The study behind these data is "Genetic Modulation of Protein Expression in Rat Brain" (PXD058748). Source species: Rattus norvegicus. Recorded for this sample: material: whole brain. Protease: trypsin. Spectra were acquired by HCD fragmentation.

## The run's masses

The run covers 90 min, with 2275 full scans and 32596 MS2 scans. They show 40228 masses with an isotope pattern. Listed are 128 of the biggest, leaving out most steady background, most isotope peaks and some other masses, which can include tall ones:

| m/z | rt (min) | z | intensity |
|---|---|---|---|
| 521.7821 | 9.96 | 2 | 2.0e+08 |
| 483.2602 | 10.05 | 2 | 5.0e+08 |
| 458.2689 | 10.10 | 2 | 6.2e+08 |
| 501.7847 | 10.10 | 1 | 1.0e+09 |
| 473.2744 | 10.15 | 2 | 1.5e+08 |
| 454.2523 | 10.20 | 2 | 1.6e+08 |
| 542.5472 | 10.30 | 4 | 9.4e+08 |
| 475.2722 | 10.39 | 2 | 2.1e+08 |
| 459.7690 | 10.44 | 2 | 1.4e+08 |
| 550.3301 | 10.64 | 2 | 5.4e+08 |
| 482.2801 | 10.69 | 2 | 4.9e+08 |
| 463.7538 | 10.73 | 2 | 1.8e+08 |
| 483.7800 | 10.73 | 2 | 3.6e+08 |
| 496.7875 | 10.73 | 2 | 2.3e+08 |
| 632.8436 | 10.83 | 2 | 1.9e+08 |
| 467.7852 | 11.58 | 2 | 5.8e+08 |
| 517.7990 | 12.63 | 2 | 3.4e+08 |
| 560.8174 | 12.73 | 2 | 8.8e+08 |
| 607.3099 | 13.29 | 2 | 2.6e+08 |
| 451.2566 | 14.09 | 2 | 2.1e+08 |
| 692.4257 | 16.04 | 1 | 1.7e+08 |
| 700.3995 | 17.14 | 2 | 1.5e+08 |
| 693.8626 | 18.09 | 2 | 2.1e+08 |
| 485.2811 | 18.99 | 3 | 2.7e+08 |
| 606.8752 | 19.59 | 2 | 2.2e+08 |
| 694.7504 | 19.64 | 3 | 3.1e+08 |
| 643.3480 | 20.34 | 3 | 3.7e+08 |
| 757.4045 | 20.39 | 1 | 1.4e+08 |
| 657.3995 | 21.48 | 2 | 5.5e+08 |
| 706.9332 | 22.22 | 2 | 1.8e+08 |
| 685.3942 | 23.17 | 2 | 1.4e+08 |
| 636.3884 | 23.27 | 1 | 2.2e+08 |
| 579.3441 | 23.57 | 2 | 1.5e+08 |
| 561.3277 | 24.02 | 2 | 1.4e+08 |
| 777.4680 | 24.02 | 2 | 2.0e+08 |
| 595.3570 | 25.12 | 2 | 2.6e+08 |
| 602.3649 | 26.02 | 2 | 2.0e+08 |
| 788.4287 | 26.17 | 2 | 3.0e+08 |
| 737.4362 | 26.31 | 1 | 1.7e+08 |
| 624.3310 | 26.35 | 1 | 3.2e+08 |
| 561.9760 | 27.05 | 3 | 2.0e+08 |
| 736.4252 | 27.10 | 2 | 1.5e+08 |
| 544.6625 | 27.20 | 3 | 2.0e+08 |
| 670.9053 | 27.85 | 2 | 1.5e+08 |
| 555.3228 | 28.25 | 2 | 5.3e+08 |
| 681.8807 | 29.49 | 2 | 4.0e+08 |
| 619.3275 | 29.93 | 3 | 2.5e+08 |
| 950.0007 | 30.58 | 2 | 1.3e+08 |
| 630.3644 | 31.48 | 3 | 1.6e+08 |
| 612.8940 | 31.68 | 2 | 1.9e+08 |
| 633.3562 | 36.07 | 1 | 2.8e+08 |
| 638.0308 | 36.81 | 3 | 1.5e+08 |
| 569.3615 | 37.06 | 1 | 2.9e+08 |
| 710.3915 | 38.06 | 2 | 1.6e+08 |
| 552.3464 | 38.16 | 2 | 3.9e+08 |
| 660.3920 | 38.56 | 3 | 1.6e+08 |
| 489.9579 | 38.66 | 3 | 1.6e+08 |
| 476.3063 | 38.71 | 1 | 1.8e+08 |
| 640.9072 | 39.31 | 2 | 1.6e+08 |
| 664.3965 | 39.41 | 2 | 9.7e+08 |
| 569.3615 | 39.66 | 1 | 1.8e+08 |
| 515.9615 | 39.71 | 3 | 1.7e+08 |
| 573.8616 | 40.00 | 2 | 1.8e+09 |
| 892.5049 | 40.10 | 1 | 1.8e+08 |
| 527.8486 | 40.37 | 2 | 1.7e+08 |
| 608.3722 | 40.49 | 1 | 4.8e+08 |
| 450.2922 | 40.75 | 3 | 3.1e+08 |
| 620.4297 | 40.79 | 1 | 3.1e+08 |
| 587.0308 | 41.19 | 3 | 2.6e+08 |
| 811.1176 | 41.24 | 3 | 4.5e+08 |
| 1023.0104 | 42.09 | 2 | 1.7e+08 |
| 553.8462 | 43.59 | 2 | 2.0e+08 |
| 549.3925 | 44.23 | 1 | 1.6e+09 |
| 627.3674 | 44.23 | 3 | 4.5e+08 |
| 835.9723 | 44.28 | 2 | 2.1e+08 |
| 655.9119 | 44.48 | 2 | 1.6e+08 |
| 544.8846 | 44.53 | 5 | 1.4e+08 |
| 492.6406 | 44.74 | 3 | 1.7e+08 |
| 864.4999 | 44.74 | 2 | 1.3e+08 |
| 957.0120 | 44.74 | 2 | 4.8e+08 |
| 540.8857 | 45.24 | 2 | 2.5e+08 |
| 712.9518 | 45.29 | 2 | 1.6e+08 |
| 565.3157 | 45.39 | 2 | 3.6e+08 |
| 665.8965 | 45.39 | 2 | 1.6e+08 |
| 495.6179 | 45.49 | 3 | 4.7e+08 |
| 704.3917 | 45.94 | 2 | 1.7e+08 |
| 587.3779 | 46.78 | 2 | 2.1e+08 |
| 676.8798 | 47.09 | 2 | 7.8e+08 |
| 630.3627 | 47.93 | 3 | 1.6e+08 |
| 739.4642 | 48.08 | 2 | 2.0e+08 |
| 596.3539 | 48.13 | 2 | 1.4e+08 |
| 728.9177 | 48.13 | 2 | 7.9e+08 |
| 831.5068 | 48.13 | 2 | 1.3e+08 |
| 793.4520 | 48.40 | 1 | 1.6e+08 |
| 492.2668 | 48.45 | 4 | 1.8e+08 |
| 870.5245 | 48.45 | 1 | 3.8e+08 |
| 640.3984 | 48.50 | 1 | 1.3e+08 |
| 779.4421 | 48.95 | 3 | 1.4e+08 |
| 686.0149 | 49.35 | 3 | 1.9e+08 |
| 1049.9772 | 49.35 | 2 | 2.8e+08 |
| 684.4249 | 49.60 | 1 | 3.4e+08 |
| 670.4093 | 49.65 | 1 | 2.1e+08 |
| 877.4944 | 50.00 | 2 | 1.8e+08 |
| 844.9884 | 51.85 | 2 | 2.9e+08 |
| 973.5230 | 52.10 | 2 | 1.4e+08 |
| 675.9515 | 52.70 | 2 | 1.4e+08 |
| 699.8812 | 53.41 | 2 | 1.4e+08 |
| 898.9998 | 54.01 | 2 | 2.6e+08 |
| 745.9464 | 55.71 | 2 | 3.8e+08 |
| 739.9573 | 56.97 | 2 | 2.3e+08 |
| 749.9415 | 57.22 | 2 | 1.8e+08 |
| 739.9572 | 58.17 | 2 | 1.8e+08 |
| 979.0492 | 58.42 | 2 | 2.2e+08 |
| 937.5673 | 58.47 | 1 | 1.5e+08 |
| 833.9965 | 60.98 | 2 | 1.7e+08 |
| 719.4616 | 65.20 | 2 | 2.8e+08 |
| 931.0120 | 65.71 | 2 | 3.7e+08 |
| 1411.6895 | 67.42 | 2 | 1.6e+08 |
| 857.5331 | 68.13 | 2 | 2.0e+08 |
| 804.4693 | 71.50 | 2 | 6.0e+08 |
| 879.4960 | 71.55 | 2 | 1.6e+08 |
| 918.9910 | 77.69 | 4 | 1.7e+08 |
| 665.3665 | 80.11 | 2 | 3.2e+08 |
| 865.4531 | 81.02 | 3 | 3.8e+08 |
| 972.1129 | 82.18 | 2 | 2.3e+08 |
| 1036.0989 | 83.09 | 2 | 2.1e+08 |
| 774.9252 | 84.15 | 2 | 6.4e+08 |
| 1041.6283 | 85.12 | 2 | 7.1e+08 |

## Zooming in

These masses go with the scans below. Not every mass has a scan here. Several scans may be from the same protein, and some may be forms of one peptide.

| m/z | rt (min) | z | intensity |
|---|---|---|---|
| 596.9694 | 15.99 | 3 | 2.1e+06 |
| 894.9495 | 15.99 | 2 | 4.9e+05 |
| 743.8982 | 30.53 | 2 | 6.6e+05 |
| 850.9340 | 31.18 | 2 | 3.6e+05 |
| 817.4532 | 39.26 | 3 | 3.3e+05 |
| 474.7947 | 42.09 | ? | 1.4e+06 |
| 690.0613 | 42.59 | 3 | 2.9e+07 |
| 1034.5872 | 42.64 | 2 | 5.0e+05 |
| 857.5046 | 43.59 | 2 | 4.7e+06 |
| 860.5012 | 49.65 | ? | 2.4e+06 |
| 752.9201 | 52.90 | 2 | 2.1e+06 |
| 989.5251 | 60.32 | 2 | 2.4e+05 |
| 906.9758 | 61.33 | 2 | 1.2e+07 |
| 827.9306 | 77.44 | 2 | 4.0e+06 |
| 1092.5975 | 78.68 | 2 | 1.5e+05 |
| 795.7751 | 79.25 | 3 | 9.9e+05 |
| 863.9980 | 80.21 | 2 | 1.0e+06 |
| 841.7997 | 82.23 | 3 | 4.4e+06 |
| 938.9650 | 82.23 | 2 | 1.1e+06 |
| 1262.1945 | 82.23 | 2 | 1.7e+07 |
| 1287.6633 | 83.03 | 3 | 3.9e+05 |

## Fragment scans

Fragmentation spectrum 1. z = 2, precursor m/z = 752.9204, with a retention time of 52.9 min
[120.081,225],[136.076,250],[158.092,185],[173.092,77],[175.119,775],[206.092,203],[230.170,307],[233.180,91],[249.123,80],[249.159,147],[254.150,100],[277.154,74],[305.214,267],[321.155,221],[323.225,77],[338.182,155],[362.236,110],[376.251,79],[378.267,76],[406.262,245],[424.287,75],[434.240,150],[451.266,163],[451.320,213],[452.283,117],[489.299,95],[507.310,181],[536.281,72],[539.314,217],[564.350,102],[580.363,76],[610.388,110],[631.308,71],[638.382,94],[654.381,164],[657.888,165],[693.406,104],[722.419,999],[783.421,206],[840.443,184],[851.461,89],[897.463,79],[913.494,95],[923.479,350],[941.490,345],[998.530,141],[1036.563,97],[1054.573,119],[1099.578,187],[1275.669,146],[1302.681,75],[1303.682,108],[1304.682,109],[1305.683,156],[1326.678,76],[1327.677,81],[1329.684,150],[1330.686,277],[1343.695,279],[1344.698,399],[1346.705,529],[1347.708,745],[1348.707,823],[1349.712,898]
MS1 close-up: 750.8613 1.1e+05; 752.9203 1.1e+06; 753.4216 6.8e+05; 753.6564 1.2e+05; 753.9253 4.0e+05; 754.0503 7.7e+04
Likeliest peptide: [TMTpro]-TTFEGTILYR, 0.99
From: SH3 domain-containing kinase-binding protein 1 (Sh3kbp1, Q925Q9)
Fragment ions: 120.081 immonium F; 136.076 immonium Y; 158.092 y_1-NH3; 175.119 y_1; 249.123 int(TF); 249.159 int(LY-CO); 277.154 int(LY); 305.214 whole tag; 321.155 y_2-NH3; 338.182 y_2; 378.267 a_1; 406.262 b_1; 434.240 y_3-NH3; 451.266 y_3; 489.299 b_2-H2O; 507.310 b_2; 564.350 y_4; 654.381 b_3; 722.419 y_6; 783.421 b_4; 840.443 b_5; 851.461 y_7; 913.494 a_6; 923.479 b_6-H2O; 941.490 b_6; 998.530 y_8; 1036.563 b_7-H2O; 1054.573 b_7; 1099.578 y_9

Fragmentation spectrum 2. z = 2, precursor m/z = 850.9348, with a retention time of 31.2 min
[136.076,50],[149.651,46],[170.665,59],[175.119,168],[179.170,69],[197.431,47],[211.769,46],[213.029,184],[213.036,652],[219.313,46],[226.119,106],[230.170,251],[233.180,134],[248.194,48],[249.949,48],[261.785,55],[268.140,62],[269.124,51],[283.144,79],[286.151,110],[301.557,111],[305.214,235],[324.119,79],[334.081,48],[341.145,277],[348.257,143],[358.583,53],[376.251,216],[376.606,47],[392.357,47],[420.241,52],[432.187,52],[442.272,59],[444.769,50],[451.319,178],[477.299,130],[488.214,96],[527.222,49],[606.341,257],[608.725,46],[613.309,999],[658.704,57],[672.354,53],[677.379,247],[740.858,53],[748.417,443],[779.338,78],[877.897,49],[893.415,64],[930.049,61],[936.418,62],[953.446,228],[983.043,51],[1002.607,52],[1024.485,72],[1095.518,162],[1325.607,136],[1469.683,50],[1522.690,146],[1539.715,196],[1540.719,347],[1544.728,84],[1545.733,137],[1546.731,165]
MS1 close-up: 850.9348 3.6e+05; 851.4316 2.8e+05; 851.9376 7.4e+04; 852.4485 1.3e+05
Likeliest peptide: [TMTpro]-ATEAAPQDFYQR, 0.99
From: Shisa family member 8 (Shisa8, A0A8I6AMC5)
Fragment ions: 136.076 immonium Y; 175.119 y_1; 226.119 int(PQ); 286.151 y_2-NH3; 305.214 whole tag; 341.145 int(PQD); 348.257 a_1; 376.251 b_1; 477.299 b_2; 488.214 int(PQDF); 606.341 b_3; 613.309 y_4; 677.379 b_4; 748.417 b_5; 779.338 int(PQDFYQ); 936.418 y_7-NH3; 953.446 y_7; 1024.485 y_8; 1095.518 y_9; 1325.607 y_11

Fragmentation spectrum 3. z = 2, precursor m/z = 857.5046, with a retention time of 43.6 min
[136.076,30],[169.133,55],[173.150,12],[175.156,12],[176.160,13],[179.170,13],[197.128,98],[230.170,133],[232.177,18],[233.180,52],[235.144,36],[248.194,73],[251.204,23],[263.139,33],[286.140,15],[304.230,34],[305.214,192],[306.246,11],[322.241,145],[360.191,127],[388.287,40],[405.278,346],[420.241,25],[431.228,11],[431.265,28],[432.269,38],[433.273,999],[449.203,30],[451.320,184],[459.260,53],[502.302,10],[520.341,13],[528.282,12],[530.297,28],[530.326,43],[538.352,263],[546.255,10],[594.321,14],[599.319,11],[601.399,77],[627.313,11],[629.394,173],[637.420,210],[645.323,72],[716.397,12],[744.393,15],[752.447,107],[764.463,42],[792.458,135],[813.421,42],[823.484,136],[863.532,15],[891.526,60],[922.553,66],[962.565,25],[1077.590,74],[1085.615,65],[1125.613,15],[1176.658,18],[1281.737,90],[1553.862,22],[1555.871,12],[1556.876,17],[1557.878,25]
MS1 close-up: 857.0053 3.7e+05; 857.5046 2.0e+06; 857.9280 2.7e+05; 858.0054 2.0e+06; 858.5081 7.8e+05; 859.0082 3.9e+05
Likeliest peptide: [TMTpro]-QPVYVADVSK[TMTpro], 0.99
From: NADH dehydrogenase [ubiquinone] 1 alpha subcomplex subunit 9, mitochondrial (Ndufa9, Q5BK63)
Fragment ions: 136.076 immonium Y; 169.133 int(PV-CO); 197.128 int(PV); 235.144 int(VY-CO); 263.139 int(VY); 286.140 int(VAD); 305.214 whole tag; 360.191 int(PVY); 405.278 a_1; 433.273 b_1; 449.203 int(YVAD); 451.320 y_1; 459.260 int(PVYV); 520.341 y_2-H2O; 530.297 int(PVYVA); 530.326 b_2; 538.352 y_2; 601.399 a_3; 629.394 b_3; 637.420 y_3; 645.323 int(PVYVAD); 752.447 y_4; 764.463 a_4; 792.458 b_4; 823.484 y_5; 863.532 a_5; 891.526 b_5; 922.553 y_6; 962.565 b_6; 1077.590 b_7; 1085.615 y_7; 1176.658 b_8; 1281.737 y_9

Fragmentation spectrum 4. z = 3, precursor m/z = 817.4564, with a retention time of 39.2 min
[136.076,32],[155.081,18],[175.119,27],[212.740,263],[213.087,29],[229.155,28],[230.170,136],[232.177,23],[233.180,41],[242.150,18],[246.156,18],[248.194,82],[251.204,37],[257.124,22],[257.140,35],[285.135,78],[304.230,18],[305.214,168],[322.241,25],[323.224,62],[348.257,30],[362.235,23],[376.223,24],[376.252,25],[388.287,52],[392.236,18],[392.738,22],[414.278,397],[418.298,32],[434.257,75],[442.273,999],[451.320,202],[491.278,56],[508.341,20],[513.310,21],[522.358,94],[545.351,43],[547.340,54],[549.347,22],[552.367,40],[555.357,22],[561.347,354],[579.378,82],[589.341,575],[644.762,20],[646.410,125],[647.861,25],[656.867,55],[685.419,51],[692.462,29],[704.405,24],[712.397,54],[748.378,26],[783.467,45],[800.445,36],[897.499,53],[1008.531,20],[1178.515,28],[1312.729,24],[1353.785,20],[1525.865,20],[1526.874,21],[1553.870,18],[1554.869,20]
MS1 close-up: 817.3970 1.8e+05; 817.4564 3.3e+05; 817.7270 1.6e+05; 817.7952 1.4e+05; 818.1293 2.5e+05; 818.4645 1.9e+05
Likeliest peptide: [TMTpro]-GPRPQGGGSLTLQPDYAK[TMTpro], 0.90
From: Shisa family member 8 (Shisa8, A0A8I6AMC5)
Fragment ions: 136.076 immonium Y; 305.214 whole tag; 362.235 b_1; 451.320 y_1; 522.358 y_2; 647.861 b_11-H2O 2+; 656.867 b_11 2+; 685.419 y_3; 704.405 b_12-H2O 2+; 800.445 y_4; 897.499 y_5; 1008.531 y_6-NH3; 1312.729 b_11; 1553.870 b_13; 1554.869 b_13 M+1

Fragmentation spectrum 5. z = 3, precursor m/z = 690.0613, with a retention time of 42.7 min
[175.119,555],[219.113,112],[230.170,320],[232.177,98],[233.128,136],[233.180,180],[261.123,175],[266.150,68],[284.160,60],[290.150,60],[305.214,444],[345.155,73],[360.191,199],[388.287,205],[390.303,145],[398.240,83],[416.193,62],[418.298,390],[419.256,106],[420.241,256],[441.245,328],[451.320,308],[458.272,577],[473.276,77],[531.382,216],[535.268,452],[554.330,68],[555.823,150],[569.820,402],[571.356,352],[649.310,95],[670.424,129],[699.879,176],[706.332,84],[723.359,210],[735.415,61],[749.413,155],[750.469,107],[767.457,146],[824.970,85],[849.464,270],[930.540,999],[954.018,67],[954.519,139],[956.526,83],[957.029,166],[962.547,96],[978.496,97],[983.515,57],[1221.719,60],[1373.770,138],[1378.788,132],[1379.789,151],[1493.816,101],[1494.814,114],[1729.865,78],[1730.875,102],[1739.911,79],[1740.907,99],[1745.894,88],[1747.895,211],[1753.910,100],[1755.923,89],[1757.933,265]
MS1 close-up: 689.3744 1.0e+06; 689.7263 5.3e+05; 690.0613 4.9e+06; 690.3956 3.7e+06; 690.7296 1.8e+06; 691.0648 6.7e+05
Likeliest peptide: [TMTpro]-DDNGK[TMTpro]PYVLPSVR, 0.99
From: Aspartate aminotransferase, mitochondrial (Got2, P00507)
Fragment ions: 175.119 y_1; 233.128 int(PY-CO); 261.123 int(PY); 266.150 int(PSV-H2O); 284.160 int(PSV); 305.214 whole tag; 360.191 int(PYV); 420.241 b_1; 441.245 y_4-NH3; 458.272 y_4; 473.276 int(PYVL); 535.268 b_2; 554.330 y_5-NH3; 569.820 b_5 2+; 571.356 y_5; 649.310 b_3; 670.424 y_6; 699.879 b_7 2+; 706.332 b_4; 749.413 b_8 2+; 767.457 y_11 2+; 824.970 y_12 2+; 930.540 y_8

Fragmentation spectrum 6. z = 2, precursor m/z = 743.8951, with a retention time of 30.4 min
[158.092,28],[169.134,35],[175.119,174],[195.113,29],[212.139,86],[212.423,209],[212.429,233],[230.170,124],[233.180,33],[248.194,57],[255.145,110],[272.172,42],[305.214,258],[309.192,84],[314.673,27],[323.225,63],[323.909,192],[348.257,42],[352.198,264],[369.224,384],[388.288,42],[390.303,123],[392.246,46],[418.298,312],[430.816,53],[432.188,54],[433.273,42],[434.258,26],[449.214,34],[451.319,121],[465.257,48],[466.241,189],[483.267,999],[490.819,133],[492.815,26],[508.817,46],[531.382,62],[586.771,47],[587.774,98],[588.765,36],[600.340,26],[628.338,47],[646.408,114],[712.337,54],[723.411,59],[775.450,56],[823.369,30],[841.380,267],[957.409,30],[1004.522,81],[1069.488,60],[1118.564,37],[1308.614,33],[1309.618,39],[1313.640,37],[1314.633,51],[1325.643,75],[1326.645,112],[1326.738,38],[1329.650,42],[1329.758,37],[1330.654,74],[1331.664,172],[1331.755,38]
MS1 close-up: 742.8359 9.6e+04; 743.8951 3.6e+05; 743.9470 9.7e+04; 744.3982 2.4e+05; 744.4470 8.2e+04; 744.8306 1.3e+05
Likeliest peptide: [TMTpro]-ILDENDNPPR, 0.99
From: Protocadherin 17 (Predicted) (Pcdh17, A6HU20)
Fragment ions: 158.092 y_1-NH3; 175.119 y_1; 195.113 int(PP); 255.145 y_2-NH3; 272.172 y_2; 305.214 whole tag; 352.198 y_3-NH3; 369.224 y_3; 390.303 a_1; 418.298 b_1; 465.257 y_4-H2O; 466.241 y_4-NH3; 483.267 y_4; 531.382 b_2; 646.408 b_3; 712.337 y_6; 775.450 b_4; 823.369 y_7-H2O; 841.380 y_7; 1004.522 b_6; 1069.488 y_9; 1118.564 b_7

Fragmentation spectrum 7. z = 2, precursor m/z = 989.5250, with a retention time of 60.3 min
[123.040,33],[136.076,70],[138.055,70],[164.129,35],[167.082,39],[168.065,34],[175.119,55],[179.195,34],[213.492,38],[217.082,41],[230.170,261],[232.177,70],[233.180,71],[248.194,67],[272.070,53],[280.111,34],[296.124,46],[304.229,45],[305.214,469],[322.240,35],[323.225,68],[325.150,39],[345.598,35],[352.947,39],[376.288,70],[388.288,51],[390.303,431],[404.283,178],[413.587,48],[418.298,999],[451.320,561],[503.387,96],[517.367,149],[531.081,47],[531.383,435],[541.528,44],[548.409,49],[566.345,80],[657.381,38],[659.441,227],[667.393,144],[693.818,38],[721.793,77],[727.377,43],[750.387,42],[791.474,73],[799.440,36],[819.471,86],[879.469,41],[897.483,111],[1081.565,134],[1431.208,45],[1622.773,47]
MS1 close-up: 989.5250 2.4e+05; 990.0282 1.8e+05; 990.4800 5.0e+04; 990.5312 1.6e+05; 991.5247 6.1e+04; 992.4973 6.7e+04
Likeliest peptide: [TMTpro]-LIQC[Carbamidomethyl]FDTETDK[TMTpro], 0.95
From: Kelch repeat and BTB domain containing 4 (Kbtbd4, A0A0G2K102)
Fragment ions: 217.082 int(DT); 305.214 whole tag; 390.303 a_1; 418.298 b_1; 451.320 y_1; 503.387 a_2; 531.383 b_2; 566.345 y_2; 659.441 b_3; 667.393 y_3; 791.474 a_4; 819.471 b_4; 879.469 y_5-H2O; 897.483 y_5; 1081.565 b_6

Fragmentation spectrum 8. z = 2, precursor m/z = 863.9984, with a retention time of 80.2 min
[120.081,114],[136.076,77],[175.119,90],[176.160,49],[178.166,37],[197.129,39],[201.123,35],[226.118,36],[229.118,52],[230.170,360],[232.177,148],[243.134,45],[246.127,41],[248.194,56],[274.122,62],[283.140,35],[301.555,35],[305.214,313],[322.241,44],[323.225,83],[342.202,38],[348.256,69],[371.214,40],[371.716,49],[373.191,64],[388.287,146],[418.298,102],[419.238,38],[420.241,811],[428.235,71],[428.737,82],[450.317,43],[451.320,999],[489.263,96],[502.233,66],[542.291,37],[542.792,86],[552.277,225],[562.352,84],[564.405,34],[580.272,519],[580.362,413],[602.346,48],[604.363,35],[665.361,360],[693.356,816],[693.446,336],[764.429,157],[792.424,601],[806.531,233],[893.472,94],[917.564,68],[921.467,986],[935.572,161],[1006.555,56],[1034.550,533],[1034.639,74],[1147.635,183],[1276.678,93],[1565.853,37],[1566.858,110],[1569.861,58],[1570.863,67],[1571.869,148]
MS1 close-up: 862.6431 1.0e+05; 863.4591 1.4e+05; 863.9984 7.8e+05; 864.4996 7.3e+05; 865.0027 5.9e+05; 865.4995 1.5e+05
Likeliest peptide: [TMTpro]-DC[Carbamidomethyl]LVELLEK[TMTpro], 0.99
From: Queuosine 5'-phosphate N-glycosylase/hydrolase (Qng1, A6KAK3)
Fragment ions: 201.123 int(VE-CO); 229.118 int(VE); 243.134 int(EL); 246.127 int(C[Carbamidomethyl]L-CO); 274.122 int(C[Carbamidomethyl]L); 305.214 whole tag; 342.202 int(LVE); 373.191 int(C[Carbamidomethyl]LV); 420.241 b_1; 451.320 y_1; 502.233 int(C[Carbamidomethyl]LVE); 552.277 a_2; 562.352 y_2-H2O; 580.272 b_2; 580.362 y_2; 665.361 a_3; 693.356 b_3; 693.446 y_3; 764.429 a_4; 792.424 b_4; 806.531 y_4; 893.472 a_5; 917.564 y_5-H2O; 921.467 b_5; 935.572 y_5; 1006.555 a_6; 1034.550 b_6; 1034.639 y_6; 1147.635 b_7; 1276.678 b_8

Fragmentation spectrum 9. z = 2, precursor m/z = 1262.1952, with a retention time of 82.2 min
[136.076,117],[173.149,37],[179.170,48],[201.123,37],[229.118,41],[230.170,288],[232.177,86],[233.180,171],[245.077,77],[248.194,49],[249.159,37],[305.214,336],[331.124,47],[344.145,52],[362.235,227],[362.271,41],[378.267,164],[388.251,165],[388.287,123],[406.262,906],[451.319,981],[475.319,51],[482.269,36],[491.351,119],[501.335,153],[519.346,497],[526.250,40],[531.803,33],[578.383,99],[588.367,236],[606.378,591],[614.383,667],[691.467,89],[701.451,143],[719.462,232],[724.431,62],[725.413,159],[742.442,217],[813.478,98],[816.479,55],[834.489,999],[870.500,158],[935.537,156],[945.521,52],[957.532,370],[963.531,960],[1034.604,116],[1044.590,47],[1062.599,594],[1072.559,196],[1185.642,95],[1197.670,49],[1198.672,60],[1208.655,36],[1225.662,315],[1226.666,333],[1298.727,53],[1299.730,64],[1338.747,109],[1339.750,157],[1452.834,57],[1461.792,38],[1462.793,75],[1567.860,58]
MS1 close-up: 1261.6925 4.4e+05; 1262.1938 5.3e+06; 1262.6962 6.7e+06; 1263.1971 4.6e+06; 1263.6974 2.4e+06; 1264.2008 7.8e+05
Likeliest peptide: [TMTpro]-TLSLDEVYLIDSGAQYK[TMTpro], 0.99
From: Xaa-Pro aminopeptidase 1 (Xpnpep1, O54975)
Fragment ions: 136.076 immonium Y; 201.123 int(LS); 229.118 int(LD); 245.077 int(DE); 305.214 whole tag; 331.124 int(DSGA); 344.145 int(DEV); 378.267 a_1; 406.262 b_1; 451.319 y_1; 491.351 a_2; 501.335 b_2-H2O; 519.346 b_2; 578.383 a_3; 588.367 b_3-H2O; 606.378 b_3; 614.383 y_2; 691.467 a_4; 701.451 b_4-H2O; 719.462 b_4; 724.431 y_3-H2O; 725.413 y_3-NH3; 742.442 y_3; 813.478 y_4; 816.479 b_5-H2O; 834.489 b_5; 870.500 y_5; 935.537 a_6; 945.521 b_6-H2O; 957.532 y_6; 963.531 b_6; 1034.604 a_7; 1044.590 b_7-H2O; 1062.599 b_7; 1072.559 y_7; 1185.642 y_8; 1197.670 a_8; 1198.672 a_8 M+1; 1225.662 b_8; 1226.666 b_8 M+1; 1298.727 y_9; 1299.730 y_9 M+1; 1338.747 b_9; 1339.750 b_9 M+1; 1461.792 y_10

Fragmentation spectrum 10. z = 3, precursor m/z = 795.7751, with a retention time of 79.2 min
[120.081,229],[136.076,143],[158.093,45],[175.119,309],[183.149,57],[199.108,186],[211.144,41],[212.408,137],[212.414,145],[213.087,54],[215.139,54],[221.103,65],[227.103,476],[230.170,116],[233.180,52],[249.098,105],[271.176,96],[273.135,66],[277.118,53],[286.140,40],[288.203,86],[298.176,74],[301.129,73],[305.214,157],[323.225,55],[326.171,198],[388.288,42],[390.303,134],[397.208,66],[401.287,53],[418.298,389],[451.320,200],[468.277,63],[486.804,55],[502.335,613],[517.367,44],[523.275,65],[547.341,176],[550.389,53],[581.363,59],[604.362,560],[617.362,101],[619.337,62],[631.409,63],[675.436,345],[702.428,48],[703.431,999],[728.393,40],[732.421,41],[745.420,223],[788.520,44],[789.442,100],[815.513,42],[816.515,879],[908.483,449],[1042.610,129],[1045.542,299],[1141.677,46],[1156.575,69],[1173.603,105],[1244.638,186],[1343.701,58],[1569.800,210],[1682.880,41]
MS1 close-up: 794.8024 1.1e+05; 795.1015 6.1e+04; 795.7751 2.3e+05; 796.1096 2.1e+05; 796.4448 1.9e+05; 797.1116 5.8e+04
Likeliest peptide: [TMTpro]-LEGVLPEVAQHYQDTLIR, 0.99
From: IQ motif containing GTPase activating protein 1 (Iqgap1, A0A8I6AJK7)
Fragment ions: 136.076 immonium Y; 158.093 y_1-NH3; 175.119 y_1; 183.149 int(LP-CO); 199.108 int(PE-CO); 211.144 int(LP); 215.139 int(TL); 227.103 int(PE); 271.176 y_2-NH3; 273.135 int(HY-CO); 286.140 int(EGV); 288.203 y_2; 301.129 int(HY); 305.214 whole tag; 326.171 int(PEV); 390.303 a_1; 397.208 int(PEVA); 401.287 y_3; 418.298 b_1; 502.335 y_4; 523.275 y_8 2+; 547.341 b_2; 604.362 b_3; 617.362 y_5; 675.436 a_4; 703.431 b_4; 728.393 y_6-NH3; 745.420 y_6; 788.520 a_5; 816.515 b_5; 908.483 y_7; 1042.610 b_7; 1045.542 y_8; 1141.677 b_8; 1156.575 y_9-NH3; 1173.603 y_9; 1244.638 y_10; 1343.701 y_11; 1569.800 y_13; 1682.880 y_14

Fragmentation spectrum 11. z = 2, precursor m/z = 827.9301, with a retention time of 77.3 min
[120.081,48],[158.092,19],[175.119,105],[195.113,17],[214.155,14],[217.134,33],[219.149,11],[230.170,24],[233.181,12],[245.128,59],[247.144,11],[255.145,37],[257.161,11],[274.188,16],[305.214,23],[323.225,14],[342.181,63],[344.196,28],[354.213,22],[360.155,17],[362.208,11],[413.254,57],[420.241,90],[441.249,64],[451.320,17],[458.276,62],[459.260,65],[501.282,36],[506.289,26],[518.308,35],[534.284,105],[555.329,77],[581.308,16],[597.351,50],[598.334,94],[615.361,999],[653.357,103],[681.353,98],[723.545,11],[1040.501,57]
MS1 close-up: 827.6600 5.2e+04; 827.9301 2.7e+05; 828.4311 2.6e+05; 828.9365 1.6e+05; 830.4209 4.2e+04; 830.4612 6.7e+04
Likeliest peptide: [TMTpro]-DNFPFDPPFVR, 0.99
From: E2 ubiquitin-conjugating enzyme (Ube2q1, F7FI50)
Fragment ions: 120.081 immonium F; 158.092 y_1-NH3; 175.119 y_1; 195.113 int(PP); 217.134 int(FP-CO); 219.149 int(FV-CO); 245.128 int(FP); 247.144 int(FV); 257.161 y_2-NH3; 274.188 y_2; 305.214 whole tag; 342.181 int(PPF); 344.196 int(PFV); 360.155 int(PFD); 420.241 b_1; 441.249 int(PPFV); 501.282 y_4-NH3; 506.289 a_2; 518.308 y_4; 534.284 b_2; 598.334 y_5-NH3; 615.361 y_5; 653.357 a_3; 681.353 b_3; 1040.501 b_6

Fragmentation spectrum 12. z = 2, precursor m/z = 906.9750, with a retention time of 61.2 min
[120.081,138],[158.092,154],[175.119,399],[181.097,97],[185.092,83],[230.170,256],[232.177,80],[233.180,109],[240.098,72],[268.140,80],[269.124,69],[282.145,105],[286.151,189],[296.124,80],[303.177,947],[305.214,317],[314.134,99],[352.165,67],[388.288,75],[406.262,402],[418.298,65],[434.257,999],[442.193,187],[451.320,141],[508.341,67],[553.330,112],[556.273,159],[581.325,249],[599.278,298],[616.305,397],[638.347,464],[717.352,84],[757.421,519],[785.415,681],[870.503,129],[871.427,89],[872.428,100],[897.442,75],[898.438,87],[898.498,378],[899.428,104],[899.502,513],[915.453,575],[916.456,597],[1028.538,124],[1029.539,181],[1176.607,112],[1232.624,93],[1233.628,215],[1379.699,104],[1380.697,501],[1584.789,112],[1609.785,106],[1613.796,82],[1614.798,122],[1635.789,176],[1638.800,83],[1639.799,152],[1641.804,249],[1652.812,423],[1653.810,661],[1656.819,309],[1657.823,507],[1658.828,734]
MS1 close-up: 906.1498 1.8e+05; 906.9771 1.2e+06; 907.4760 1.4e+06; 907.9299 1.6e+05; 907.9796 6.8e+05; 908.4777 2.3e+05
Likeliest peptide: [TMTpro]-EFGFLPTTPSEQR, 0.99
From: Syntaxin-7 (Stx7, O70257)
Fragment ions: 120.081 immonium F; 158.092 y_1-NH3; 175.119 y_1; 185.092 int(PS); 286.151 y_2-NH3; 296.124 int(PSE-H2O); 303.177 y_2; 305.214 whole tag; 314.134 int(PSE); 352.165 int(FGF); 406.262 a_1; 434.257 b_1; 442.193 int(PSEQ); 553.330 a_2; 581.325 b_2; 599.278 y_5-NH3; 616.305 y_5; 638.347 b_3; 717.352 y_6; 757.421 a_4; 785.415 b_4; 870.503 a_5; 897.442 y_8-H2O; 898.498 b_5; 915.453 y_8; 916.456 y_8 M+1; 1028.538 y_9; 1232.624 y_11; 1379.699 y_12

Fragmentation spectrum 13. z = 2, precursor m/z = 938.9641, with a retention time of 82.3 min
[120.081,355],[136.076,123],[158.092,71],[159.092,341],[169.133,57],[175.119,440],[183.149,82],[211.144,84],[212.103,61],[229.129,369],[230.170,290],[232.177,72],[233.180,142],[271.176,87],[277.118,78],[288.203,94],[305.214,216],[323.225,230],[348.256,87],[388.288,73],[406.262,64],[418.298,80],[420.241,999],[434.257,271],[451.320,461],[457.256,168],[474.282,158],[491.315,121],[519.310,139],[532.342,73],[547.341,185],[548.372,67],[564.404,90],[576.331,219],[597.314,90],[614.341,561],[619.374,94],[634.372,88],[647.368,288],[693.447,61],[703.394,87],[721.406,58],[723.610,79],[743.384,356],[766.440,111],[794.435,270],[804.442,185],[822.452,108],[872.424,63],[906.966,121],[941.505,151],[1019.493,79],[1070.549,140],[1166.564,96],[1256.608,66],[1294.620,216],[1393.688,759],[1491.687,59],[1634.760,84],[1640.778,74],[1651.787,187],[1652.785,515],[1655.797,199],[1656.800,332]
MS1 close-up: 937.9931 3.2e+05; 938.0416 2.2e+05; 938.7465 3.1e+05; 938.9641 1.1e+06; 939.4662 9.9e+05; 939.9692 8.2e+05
Likeliest peptide: [TMTpro]-DVGAFFEEGM[Oxidation]WLR, 0.99
From: Contactin associated protein 2 (Cntnap2, A0A8I6GH02)
Fragment ions: 120.081 immonium F; 158.092 y_1-NH3; 159.092 immonium W; 175.119 y_1; 271.176 y_2-NH3; 288.203 y_2; 305.214 whole tag; 420.241 b_1; 457.256 y_3-NH3; 474.282 y_3; 491.315 a_2; 519.310 b_2; 576.331 b_3; 614.341 y_5-CH4SO; 619.374 a_4; 647.368 b_4; 743.384 y_6-CH4SO; 766.440 a_5; 794.435 b_5; 872.424 y_7-CH4SO; 906.966 prec-CH4SO 2+; 941.505 b_6; 1019.493 y_8-CH4SO; 1070.549 b_7; 1166.564 y_9-CH4SO; 1256.608 b_9; 1294.620 y_11-CH4SO; 1393.688 y_12-CH4SO

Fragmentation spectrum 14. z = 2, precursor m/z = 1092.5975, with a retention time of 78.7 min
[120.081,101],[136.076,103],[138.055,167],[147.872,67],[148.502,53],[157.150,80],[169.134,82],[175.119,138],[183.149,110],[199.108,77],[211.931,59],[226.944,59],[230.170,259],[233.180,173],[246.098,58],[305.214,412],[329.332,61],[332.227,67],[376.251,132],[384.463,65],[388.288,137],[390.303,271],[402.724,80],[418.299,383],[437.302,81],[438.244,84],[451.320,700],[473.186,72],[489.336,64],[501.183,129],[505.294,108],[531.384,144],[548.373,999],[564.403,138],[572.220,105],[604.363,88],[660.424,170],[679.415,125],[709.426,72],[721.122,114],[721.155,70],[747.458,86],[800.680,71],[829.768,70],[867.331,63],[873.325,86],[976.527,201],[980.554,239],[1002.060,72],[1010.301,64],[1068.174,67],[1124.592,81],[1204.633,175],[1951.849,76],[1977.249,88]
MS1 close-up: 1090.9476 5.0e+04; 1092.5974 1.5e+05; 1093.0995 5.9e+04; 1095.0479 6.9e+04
Likeliest peptide: [TMTpro]-LLESNDLDPGFMPK[TMTpro], 0.99
From: Histone-lysine N-methyltransferase, H3 lysine-36 specific (Nsd1, A0A8I6AMN8)
Fragment ions: 120.081 immonium F; 305.214 whole tag; 390.303 a_1; 418.299 b_1; 451.320 y_1; 531.384 b_2; 548.373 y_2; 660.424 b_3; 679.415 y_3; 747.458 b_4; 976.527 b_6; 980.554 y_6; 1204.633 b_8

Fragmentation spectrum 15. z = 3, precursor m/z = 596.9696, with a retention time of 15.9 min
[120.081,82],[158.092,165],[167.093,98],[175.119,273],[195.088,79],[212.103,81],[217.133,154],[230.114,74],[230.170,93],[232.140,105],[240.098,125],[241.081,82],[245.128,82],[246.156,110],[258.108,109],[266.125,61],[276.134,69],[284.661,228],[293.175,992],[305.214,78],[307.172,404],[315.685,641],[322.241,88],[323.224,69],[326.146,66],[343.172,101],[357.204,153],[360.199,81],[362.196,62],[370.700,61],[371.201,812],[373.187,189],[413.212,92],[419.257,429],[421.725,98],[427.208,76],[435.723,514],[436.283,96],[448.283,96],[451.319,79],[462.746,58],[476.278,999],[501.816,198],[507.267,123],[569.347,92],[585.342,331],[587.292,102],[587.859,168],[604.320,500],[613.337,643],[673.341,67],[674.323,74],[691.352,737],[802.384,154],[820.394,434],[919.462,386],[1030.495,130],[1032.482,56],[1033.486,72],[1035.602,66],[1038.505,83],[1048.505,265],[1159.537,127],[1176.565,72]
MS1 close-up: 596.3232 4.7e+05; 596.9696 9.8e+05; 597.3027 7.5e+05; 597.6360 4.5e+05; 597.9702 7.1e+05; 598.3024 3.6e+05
Likeliest peptide: [TMTpro]-NGHQEVESPFQGR, 0.99
From: Sodium channel regulatory subunit beta-3 (Scn3b, Q9JK00)
Fragment ions: 120.081 immonium F; 158.092 y_1-NH3; 167.093 int(GH-CO); 175.119 y_1; 195.088 int(GH); 217.133 int(PF-CO); 230.114 int(QE-CO); 232.140 y_2; 240.098 int(QE-H2O); 245.128 int(PF); 258.108 int(QE); 266.125 int(HQ); 276.134 int(FQ); 305.214 whole tag; 307.172 b_3 2+; 343.172 y_3-NH3; 360.199 y_3; 362.196 b_4-H2O 2+; 371.201 b_4 2+; 373.187 int(PFQ); 419.257 b_1; 427.208 b_5-NH3 2+; 435.723 b_5 2+; 448.283 a_2; 476.278 b_2; 507.267 y_4; 585.342 a_3; 587.292 y_5-NH3; 604.320 y_5; 613.337 b_3; 673.341 y_6-H2O; 674.323 y_6-NH3; 691.352 y_6; 802.384 y_7-H2O; 820.394 y_7; 919.462 y_8; 1030.495 y_9-H2O; 1048.505 y_9; 1159.537 y_10-NH3; 1176.565 y_10

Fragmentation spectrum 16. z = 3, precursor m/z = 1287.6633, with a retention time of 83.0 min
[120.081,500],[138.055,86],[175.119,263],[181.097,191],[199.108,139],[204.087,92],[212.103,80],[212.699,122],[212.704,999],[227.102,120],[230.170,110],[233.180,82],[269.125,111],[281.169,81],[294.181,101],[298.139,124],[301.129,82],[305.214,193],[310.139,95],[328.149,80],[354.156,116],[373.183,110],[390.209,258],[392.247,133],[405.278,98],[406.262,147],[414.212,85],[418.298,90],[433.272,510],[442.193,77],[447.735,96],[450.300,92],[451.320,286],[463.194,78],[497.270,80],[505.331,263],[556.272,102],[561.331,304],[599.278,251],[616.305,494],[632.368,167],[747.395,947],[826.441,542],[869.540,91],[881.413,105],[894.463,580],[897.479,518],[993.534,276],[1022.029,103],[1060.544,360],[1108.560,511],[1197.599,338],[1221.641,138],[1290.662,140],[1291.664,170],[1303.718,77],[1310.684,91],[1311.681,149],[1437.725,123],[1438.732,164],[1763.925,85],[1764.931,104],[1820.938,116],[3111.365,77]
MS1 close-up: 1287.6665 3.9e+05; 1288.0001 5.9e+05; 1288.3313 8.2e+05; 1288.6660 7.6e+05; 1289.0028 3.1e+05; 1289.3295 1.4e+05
Likeliest peptide: [TMTpro]-QQADFVDLSFPTISSTGPNGAIIHYAPIPETNR, 0.99
From: Xaa-Pro aminopeptidase 1 (Xpnpep1, O54975)
Fragment ions: 120.081 immonium F; 175.119 y_1; 181.097 int(PT-H2O); 199.108 int(PT); 212.103 int(PN); 227.102 int(PE); 269.125 int(GPN); 301.129 int(HY); 305.214 whole tag; 310.139 int(PET-H2O); 328.149 int(PET); 373.183 y_3-NH3; 390.209 y_3; 405.278 a_1; 414.212 int(IHY); 433.272 b_1; 442.193 int(PETN); 561.331 b_2; 599.278 y_5-NH3; 616.305 y_5; 632.368 b_3; 747.395 b_4; 826.441 y_7; 894.463 b_5; 897.479 y_8; 993.534 b_6; 1060.544 y_9; 1108.560 b_7; 1197.599 y_10; 1221.641 b_8; 1290.662 b_9-H2O; 1291.664 b_9-H2O M+1; 1310.684 y_11; 1437.725 b_10-H2O; 1438.732 b_10-H2O M+1

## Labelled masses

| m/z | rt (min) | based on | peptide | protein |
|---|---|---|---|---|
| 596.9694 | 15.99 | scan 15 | [TMTpro]-NGHQEVESPFQGR | Scn3b |
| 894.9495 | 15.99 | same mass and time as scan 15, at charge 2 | [TMTpro]-NGHQEVESPFQGR | Scn3b |
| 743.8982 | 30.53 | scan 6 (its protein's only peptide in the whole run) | [TMTpro]-ILDENDNPPR | Pcdh17 (rests on one peptide) |
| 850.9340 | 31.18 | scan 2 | [TMTpro]-ATEAAPQDFYQR | Shisa8 |
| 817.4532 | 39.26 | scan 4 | [TMTpro]-GPRPQGGGSLTLQPDYAK[TMTpro] | Shisa8 |
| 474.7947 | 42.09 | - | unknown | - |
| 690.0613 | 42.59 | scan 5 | [TMTpro]-DDNGK[TMTpro]PYVLPSVR | Got2 |
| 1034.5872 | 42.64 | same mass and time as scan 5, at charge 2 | [TMTpro]-DDNGK[TMTpro]PYVLPSVR | Got2 |
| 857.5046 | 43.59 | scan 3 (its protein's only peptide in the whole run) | [TMTpro]-QPVYVADVSK[TMTpro] | Ndufa9 (rests on one peptide) |
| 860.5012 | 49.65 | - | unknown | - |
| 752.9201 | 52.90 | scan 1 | [TMTpro]-TTFEGTILYR | Sh3kbp1 |
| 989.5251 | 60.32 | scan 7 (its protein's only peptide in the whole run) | [TMTpro]-LIQC[Carbamidomethyl]FDTETDK[TMTpro] | Kbtbd4 (rests on one peptide) |
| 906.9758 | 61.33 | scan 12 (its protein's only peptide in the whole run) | [TMTpro]-EFGFLPTTPSEQR | Stx7 (rests on one peptide) |
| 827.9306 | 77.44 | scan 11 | [TMTpro]-DNFPFDPPFVR | Ube2q1 |
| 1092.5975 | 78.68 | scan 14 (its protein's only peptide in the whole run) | [TMTpro]-LLESNDLDPGFMPK[TMTpro] | Nsd1 (rests on one peptide) |
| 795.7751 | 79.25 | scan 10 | [TMTpro]-LEGVLPEVAQHYQDTLIR | Iqgap1 |
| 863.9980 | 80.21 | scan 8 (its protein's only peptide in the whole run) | [TMTpro]-DC[Carbamidomethyl]LVELLEK[TMTpro] | Qng1 (rests on one peptide) |
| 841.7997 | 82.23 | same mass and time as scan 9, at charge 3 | [TMTpro]-TLSLDEVYLIDSGAQYK[TMTpro] | Xpnpep1 |
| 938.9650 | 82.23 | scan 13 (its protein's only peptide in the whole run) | [TMTpro]-DVGAFFEEGM[Oxidation]WLR | Cntnap2 (rests on one peptide) |
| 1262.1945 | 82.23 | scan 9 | [TMTpro]-TLSLDEVYLIDSGAQYK[TMTpro] | Xpnpep1 |
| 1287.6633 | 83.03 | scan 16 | [TMTpro]-QQADFVDLSFPTISSTGPNGAIIHYAPIPETNR | Xpnpep1 |

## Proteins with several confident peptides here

- Scans 2 and 4: 2 peptides of Shisa family member 8 (Shisa8, A0A8I6AMC5). These scans cover residues 324-341 and 352-363 of its 484 residues.
- Scans 9 and 16: 2 peptides of Xaa-Pro aminopeptidase 1 (Xpnpep1, O54975). These scans cover residues 372-421 of its 623 residues.